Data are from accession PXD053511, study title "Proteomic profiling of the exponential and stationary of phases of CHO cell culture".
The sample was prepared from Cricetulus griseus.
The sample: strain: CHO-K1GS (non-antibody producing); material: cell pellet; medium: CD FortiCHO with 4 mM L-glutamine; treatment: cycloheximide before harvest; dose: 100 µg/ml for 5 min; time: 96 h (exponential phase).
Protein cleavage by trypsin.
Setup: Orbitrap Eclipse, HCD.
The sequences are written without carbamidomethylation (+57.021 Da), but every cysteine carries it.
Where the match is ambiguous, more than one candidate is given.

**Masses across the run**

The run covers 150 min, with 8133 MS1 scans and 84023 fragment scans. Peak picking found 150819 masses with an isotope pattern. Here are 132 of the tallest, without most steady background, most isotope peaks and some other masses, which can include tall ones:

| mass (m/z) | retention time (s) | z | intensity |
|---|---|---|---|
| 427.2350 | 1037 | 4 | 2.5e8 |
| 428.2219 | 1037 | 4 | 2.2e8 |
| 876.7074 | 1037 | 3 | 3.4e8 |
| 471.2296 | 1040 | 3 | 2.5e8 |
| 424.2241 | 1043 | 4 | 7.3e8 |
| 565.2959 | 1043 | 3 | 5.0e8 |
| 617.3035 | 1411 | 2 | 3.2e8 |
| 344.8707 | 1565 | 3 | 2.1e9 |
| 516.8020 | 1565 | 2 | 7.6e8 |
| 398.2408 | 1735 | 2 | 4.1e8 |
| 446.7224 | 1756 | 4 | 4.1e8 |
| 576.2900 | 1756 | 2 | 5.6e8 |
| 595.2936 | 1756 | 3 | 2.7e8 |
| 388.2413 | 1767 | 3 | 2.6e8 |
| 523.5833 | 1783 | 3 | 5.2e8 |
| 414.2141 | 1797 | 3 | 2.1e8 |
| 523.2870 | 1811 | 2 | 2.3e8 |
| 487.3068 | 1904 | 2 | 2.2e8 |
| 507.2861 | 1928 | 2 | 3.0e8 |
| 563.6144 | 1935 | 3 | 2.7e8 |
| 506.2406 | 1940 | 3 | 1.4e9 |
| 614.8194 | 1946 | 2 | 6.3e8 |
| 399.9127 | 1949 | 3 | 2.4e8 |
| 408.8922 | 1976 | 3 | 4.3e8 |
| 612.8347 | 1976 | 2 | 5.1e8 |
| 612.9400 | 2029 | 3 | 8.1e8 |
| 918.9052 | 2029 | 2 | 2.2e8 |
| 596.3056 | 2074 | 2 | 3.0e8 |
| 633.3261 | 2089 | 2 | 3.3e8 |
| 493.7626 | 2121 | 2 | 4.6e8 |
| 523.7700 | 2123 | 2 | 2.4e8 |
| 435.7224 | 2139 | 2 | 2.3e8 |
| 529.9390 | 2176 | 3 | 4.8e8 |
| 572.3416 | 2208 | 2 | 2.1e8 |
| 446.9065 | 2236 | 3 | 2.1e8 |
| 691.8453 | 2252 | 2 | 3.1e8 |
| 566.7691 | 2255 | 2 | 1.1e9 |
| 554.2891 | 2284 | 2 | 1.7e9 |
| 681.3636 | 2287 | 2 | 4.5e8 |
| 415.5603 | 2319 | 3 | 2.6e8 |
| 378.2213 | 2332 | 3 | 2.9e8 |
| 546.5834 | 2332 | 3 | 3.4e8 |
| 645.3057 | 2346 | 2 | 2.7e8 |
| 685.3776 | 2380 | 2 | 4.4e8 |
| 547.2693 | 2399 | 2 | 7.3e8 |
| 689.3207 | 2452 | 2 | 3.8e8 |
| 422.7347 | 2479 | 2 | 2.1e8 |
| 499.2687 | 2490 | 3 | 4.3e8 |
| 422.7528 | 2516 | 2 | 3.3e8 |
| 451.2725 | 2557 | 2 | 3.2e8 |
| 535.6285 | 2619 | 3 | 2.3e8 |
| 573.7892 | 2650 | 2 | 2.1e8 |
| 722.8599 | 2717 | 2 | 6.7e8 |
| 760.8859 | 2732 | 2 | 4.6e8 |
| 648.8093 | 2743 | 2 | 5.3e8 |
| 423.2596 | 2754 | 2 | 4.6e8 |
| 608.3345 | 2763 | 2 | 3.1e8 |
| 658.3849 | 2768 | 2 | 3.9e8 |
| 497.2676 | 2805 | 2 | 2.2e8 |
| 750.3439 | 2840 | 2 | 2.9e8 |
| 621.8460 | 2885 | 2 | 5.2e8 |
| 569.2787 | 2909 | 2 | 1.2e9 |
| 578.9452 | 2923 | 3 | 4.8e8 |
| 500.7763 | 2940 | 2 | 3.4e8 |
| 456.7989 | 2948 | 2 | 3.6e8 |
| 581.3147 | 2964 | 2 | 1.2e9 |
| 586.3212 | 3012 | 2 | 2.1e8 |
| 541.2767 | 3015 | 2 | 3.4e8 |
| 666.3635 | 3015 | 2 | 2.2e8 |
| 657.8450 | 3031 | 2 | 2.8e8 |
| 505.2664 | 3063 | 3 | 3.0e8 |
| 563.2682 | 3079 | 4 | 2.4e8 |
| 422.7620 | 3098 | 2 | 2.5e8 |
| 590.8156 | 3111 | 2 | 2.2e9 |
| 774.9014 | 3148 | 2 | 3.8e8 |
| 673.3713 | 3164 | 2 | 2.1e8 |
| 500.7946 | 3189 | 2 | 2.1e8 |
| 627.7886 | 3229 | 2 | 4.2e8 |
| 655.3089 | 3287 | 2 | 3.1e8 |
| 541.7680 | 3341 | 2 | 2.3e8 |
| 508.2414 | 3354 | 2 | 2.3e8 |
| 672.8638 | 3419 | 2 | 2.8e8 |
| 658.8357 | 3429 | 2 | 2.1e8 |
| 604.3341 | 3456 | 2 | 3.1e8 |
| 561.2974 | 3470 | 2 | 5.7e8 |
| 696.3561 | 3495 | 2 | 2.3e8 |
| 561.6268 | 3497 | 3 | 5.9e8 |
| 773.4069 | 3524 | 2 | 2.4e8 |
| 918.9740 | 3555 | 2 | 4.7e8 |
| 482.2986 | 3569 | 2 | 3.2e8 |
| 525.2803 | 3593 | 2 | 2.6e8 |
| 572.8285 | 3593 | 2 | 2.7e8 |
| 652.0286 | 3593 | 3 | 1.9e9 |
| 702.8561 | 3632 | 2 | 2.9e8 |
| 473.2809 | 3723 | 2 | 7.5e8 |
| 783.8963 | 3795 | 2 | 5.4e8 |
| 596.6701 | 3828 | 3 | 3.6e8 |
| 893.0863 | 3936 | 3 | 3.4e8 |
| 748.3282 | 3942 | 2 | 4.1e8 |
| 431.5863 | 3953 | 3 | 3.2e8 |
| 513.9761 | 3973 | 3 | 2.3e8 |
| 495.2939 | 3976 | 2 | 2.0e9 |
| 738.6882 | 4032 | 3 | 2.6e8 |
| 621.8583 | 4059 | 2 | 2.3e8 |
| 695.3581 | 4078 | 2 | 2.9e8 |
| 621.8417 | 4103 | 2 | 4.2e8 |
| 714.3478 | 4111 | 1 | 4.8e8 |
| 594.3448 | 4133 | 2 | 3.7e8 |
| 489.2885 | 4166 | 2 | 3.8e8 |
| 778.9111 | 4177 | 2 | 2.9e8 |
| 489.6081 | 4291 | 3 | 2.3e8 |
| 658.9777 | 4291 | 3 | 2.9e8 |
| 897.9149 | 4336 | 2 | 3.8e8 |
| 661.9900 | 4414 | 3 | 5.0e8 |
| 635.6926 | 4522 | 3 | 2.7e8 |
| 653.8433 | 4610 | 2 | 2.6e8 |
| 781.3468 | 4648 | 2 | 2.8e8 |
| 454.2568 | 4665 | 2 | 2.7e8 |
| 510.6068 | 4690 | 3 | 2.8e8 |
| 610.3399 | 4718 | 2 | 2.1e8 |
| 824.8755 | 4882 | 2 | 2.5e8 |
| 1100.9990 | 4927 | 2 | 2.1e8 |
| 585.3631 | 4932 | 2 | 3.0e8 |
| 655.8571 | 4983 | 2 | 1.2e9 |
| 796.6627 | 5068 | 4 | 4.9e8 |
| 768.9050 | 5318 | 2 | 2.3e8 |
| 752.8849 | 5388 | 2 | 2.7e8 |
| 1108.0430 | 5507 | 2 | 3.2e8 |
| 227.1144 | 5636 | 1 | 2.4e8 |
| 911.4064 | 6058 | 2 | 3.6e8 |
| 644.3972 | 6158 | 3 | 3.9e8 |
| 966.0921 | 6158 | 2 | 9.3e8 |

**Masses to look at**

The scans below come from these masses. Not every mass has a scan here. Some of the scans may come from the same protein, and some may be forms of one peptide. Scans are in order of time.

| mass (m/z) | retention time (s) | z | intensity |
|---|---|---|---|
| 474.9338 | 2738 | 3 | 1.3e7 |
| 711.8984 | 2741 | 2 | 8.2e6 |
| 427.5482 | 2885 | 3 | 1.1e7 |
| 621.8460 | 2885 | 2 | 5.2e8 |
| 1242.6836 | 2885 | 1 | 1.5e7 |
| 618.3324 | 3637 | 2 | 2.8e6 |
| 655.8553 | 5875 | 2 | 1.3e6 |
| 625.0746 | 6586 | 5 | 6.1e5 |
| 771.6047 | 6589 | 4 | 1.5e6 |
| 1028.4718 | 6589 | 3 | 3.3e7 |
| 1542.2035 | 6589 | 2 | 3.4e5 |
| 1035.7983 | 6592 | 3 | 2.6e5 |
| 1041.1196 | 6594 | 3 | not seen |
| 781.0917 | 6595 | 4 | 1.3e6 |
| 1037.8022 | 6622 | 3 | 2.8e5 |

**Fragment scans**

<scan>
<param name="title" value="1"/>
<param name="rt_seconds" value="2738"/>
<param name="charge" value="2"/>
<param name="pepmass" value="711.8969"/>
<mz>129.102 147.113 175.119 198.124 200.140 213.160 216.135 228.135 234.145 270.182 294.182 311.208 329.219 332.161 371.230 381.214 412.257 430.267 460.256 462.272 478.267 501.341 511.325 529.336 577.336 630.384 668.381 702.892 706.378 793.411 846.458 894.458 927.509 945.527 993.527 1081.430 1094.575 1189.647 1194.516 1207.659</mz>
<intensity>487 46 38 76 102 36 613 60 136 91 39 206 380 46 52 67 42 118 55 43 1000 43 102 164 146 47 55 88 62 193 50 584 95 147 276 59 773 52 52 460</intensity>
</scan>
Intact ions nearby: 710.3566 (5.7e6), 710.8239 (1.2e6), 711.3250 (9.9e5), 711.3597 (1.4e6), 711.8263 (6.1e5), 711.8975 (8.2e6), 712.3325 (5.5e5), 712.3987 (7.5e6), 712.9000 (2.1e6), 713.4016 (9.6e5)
Proposed peptide: SKITVTSEVPFSK
Reliability: 99%
Lower-ranked matches: none found
Annotation: 129.102 y1-H2O, 147.113 y1, 198.124 b2-H2O, 216.135 b2, 234.145 y2, 311.208 b3-H2O, 329.219 b3, 332.161 PFS internal, 381.214 y3, 412.257 b4-H2O, 430.267 b4, 460.256 y4-H2O, 478.267 y4, 501.341 a5, 511.325 b5-H2O, 529.336 b5, 577.336 y5, 630.384 b6, 668.381 y12 2+, 702.892 precursor-H2O 2+, 706.378 y6, 793.411 y7, 846.458 b8, 894.458 y8, 927.509 b9-H2O, 945.527 b9, 993.527 y9, 1094.575 y10, 1189.647 b11, 1207.659 y11

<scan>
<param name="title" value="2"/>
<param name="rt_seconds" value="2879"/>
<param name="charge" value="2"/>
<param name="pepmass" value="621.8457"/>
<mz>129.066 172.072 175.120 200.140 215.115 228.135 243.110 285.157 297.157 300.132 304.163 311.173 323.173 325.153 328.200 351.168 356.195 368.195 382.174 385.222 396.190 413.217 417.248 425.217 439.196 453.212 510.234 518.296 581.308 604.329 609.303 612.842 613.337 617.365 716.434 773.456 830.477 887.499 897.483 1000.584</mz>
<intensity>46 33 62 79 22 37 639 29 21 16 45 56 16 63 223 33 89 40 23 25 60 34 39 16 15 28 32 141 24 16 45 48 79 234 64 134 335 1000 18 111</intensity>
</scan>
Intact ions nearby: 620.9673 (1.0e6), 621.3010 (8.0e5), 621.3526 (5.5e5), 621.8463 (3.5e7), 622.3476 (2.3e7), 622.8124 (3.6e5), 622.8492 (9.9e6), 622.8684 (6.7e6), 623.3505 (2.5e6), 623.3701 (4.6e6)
Proposed peptide: AGNLGGGVVTIER
Reliability: 99%
Lower-ranked matches: none found
Annotation: 129.066 b2, 172.072 GN internal, 175.120 y1, 200.140 NL-CO internal, 215.115 a3, 228.135 NL internal, 243.110 b3, 285.157 GNL internal, 304.163 y2, 328.200 a4, 356.195 b4, 385.222 a5, 396.190 b5-NH3, 413.217 b5, 417.248 y3, 453.212 b6-NH3, 510.234 b7-NH3, 518.296 y4, 609.303 b8-NH3, 612.842 precursor-H2O 2+, 613.337 precursor-NH3 2+, 617.365 y5, 716.434 y6, 773.456 y7, 830.477 y8, 887.499 y9, 1000.584 y10

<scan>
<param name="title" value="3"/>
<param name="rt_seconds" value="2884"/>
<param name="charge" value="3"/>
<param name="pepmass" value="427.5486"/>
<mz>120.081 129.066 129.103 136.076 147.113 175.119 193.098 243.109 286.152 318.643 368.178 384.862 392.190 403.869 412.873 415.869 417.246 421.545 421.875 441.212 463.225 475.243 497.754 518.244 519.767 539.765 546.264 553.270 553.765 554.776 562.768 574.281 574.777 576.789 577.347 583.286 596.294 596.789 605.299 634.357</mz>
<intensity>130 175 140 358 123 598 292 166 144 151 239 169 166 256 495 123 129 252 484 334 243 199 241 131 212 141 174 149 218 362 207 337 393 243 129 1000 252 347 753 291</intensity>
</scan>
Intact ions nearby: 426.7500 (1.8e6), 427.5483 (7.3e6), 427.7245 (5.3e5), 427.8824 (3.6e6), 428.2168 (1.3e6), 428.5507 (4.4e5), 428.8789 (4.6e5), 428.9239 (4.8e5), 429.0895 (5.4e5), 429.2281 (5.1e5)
Proposed peptide: no reliable match

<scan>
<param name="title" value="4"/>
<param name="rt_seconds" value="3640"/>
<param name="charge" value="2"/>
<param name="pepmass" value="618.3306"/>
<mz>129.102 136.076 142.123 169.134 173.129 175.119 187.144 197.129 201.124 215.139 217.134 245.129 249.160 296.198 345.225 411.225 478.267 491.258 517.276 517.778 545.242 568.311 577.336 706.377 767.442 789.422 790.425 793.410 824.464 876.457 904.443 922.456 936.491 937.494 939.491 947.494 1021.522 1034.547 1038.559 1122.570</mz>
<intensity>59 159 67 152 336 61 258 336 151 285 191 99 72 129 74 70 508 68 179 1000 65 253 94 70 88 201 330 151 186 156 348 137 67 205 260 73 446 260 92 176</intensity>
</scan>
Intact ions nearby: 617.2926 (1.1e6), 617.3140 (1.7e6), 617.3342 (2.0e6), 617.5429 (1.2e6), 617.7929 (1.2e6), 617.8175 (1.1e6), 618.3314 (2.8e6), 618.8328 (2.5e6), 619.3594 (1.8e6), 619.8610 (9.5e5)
Against scan 1, this peptide measures about 187.13 Da lighter. Shared peaks include scan 1's y4, y5, y6 and y7.
Proposed peptide: ITVT(fo)SEVPFSK
Reliability: 85%
Lower-ranked matches: none found
Annotation: 129.102 y1-H2O, 187.144 a2, 197.129 b2-H2O, 215.139 b2, 296.198 b3-H2O, 478.267 y4, 577.336 y5, 706.377 y6, 793.410 y7, 904.443 y8-H2O, 922.456 y8, 1021.522 y9, 1122.570 y10

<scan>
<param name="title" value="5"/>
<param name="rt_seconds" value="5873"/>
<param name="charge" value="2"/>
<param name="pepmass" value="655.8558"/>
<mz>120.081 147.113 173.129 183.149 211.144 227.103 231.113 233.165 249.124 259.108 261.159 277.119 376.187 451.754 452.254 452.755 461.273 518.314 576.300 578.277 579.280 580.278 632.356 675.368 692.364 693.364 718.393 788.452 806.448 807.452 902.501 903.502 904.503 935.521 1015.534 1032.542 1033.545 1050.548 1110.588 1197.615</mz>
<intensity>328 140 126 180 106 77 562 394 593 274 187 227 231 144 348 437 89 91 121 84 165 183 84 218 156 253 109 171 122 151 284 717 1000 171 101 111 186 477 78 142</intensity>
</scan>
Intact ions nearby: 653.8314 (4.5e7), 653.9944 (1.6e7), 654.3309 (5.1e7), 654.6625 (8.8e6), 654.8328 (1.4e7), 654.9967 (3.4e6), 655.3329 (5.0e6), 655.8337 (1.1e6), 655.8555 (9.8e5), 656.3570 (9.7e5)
Proposed peptide: IFDFLVDSINK
Reliability: 99%
Lower-ranked matches: none found
Annotation: 120.081 imm F, 147.113 y1, 233.165 a2, 261.159 b2, 376.187 b3, 461.273 y4, 576.300 y5, 675.368 y6, 788.452 y7, 935.521 y8, 1032.542 b9-H2O, 1050.548 b9, 1197.615 y10

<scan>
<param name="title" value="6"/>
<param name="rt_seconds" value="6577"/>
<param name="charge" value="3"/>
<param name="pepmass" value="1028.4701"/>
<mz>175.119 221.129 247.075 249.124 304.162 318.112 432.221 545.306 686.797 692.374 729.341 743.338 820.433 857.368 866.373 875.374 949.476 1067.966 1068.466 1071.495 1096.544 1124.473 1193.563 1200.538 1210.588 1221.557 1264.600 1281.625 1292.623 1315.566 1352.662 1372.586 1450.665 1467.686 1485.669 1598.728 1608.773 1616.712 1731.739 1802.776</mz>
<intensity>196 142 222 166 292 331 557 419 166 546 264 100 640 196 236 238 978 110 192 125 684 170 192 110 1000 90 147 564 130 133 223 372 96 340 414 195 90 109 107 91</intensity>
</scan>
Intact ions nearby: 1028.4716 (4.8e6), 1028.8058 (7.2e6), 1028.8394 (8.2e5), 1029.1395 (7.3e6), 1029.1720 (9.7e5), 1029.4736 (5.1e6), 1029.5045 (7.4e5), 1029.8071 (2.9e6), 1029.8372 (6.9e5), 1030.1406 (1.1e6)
Proposed peptide: FTLDCTHPVEDGIMDAANFEQFLQER
Reliability: 99%
Lower-ranked matches: none found
Annotation: 175.119 y1, 221.129 a2, 247.075 MD internal, 249.124 b2, 304.162 y2, 318.112 MDA internal, 432.221 y3, 545.306 y4, 686.797 b12 2+, 692.374 y5, 743.338 b13 2+, 820.433 y6, 857.368 b7-H2O, 866.373 b15 2+, 875.374 b7, 949.476 y7, 1067.966 b19 2+, 1068.466 b19 2+ iso1, 1071.495 b9, 1096.544 y8, 1193.563 y9-NH3, 1200.538 b10, 1210.588 y9, 1264.600 y10-NH3, 1281.625 y10, 1315.566 b11, 1352.662 y11, 1372.586 b12, 1450.665 y12-NH3, 1467.686 y12, 1485.669 b13, 1598.728 y13, 1616.712 b14, 1731.739 b15, 1802.776 b16

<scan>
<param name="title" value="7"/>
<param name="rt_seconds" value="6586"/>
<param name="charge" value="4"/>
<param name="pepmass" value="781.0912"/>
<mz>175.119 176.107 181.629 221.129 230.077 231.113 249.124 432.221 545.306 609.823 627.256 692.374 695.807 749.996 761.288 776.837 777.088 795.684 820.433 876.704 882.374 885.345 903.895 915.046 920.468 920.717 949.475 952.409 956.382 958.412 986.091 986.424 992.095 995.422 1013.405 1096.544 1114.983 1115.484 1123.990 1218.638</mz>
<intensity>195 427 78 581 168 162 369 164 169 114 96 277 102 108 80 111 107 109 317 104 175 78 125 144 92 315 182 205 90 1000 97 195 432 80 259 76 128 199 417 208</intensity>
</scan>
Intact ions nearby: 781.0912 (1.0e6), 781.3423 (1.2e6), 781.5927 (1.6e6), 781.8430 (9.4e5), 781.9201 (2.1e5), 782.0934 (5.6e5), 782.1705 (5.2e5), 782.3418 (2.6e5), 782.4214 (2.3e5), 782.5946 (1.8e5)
Relative to scan 6, this peptide measures about 37.95 Da heavier. Recurring here: that scan's b2, y1, y3, y4, y5, y6, y7 and y8. Shifted by that mass, divided by the ion's charge: scan 6's b15 2+ to 885.345.
Proposed peptide: FTLDCTHPVEDGIMDAANFEQFLQER, carrying a calcium ion in place of two protons (+37.947 Da) at an undetermined site
Reliability: 90%
Lower-ranked matches: none found
Annotation: 175.119 y1, 221.129 a2, 231.113 b2-H2O, 249.124 b2, 432.221 y3, 545.306 y4, 692.374 y5, 776.837 precursor-NH3 4+, 777.088 precursor-NH3 4+ iso1, 820.433 y6, 882.374 y22 3+, 885.345 b15 2+, 903.895 y15 2+, 920.717 y23 3+, 949.475 y7, 952.409 y16-H2O 2+, 956.382 b17 2+, 958.412 y24 3+, 992.095 y25 3+, 1013.405 b18 2+, 1096.544 y8, 1114.983 y19-H2O 2+, 1115.484 y19-NH3 2+, 1123.990 y19 2+

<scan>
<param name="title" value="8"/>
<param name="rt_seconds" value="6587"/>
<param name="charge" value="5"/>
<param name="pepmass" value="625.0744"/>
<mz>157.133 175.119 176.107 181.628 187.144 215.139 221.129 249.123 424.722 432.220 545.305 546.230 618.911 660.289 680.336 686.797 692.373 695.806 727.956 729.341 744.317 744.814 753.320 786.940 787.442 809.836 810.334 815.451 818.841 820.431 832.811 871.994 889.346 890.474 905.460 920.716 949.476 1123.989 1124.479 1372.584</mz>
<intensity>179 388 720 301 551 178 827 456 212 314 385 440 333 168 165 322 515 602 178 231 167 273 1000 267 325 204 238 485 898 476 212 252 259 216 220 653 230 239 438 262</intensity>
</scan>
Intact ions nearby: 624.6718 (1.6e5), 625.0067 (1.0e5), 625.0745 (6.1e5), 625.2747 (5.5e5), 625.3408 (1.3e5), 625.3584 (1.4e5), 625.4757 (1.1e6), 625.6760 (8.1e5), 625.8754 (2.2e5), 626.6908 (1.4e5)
Same neutral mass and time as scan 7, whose b2, y3, y4, y5, y6, y7, y19 2+ and y23 3+ recur. So this is probably the same peptide, though this scan can't settle it alone.
Proposed peptide: none found

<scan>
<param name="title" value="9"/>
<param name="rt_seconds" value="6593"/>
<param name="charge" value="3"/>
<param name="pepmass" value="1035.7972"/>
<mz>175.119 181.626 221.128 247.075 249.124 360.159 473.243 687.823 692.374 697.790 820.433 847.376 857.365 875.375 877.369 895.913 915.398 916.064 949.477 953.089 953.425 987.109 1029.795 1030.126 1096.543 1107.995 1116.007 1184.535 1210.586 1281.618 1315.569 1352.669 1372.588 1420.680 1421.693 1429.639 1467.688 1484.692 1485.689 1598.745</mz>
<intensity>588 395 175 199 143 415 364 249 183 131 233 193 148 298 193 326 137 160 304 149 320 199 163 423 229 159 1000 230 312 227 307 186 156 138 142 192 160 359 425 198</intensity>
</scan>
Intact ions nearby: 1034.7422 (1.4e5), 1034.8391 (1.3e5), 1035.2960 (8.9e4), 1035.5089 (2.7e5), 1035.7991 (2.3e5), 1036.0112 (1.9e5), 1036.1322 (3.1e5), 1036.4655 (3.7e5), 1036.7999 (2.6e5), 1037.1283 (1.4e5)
Proposed peptide: no peptide assigned

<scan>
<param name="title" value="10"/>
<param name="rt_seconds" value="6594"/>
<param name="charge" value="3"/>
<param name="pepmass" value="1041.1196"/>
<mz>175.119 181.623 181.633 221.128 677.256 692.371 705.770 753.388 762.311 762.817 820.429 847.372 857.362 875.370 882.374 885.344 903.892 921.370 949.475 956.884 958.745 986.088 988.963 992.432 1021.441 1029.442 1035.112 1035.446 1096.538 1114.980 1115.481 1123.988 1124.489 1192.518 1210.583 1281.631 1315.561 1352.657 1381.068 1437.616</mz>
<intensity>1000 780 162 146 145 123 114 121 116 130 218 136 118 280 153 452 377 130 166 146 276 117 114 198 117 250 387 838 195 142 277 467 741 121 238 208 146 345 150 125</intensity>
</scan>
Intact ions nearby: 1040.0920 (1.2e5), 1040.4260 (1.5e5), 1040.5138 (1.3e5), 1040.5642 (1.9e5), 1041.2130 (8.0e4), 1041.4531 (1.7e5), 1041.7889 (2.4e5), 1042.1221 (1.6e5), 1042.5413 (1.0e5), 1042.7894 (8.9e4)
The same neutral mass and time as scan 7, whose b15 2+, y5, y6, y7, y8, y15 2+, y19 2+ and y22 3+ recur. So this is probably the same peptide, although on its own this scan gives no match.
Proposed peptide: no reliable match

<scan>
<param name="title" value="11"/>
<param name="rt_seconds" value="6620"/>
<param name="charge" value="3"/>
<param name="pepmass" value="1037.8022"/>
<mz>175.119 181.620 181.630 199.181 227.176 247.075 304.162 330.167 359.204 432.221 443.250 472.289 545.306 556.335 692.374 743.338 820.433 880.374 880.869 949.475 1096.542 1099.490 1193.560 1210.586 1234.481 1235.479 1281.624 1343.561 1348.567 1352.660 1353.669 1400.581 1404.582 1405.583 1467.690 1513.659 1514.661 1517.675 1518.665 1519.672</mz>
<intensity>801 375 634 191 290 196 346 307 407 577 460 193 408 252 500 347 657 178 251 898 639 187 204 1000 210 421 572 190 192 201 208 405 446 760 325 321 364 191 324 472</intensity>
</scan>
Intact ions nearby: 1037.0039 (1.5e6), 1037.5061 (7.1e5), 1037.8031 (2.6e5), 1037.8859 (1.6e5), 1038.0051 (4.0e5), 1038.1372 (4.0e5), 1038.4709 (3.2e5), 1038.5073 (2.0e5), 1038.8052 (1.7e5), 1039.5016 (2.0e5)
Proposed peptide: FTLDCT(fo)HPVEDGIMDAANFEQFLQER
Reliability: 35%
Lower-ranked matches: FT(fo)LDCTHPVEDGIMDAANFEQFLQER, 35%; (fo)-FTLDCTHPVEDGIMDAANFEQFLQER, 5%
Annotation, assuming the first: 175.119 y1, 247.075 MD internal, 304.162 y2, 330.167 TLD internal, 432.221 y3, 545.306 y4, 692.374 y5, 820.433 y6, 880.374 b15 2+, 880.869 b15 2+ iso1, 949.475 y7, 1096.542 y8, 1099.490 b9, 1193.560 y9-NH3, 1210.586 y9, 1281.624 y10, 1343.561 b11, 1352.660 y11, 1353.669 y11 iso1, 1400.581 b12, 1467.690 y12, 1513.659 b13, 1514.661 b13 iso1

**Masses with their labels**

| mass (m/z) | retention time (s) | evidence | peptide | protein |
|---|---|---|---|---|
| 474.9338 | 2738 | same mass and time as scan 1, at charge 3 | SKITVTSEVPFSK | Rpl22 |
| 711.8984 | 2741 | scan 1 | SKITVTSEVPFSK | Rpl22 |
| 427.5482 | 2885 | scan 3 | unlabelled | - |
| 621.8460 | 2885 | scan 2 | AGNLGGGVVTIER | Rpl22 |
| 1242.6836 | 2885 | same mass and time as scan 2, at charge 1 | AGNLGGGVVTIER | Rpl22 |
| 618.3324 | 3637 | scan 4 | ITVT(fo)SEVPFSK | Rpl22 |
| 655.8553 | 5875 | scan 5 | IFDFLVDSINK | Myo1e |
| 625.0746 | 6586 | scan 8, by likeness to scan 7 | FTLDCTHPVEDGIMDAANFEQFLQER with a calcium ion in place of two protons (+37.947 Da) (unlocalised) | Rpl22 |
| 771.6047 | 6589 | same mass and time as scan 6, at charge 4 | FTLDCTHPVEDGIMDAANFEQFLQER | Rpl22 |
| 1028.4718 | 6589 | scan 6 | FTLDCTHPVEDGIMDAANFEQFLQER | Rpl22 |
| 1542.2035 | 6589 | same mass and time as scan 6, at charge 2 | FTLDCTHPVEDGIMDAANFEQFLQER | Rpl22 |
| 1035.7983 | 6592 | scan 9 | unlabelled | - |
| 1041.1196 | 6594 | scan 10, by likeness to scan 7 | FTLDCTHPVEDGIMDAANFEQFLQER + a calcium ion in place of two protons (+37.947 Da) (site open) | Rpl22 |
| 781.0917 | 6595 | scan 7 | FTLDCTHPVEDGIMDAANFEQFLQER plus a calcium ion in place of two protons (+37.947 Da), site not determined | Rpl22 |
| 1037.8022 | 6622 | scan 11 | FTLDCT(fo)HPVEDGIMDAANFEQFLQER (only a guess) | Rpl22, if the peptide is right |

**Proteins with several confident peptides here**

- Scans 1, 2, 4, 6 and 7: 4 peptides of Large ribosomal subunit protein eL22 (Rpl22, A0A3L7IA10). These scans cover residues 21-46, 53-65 and 68-80 of its 128 residues. Scan 11 may belong here too.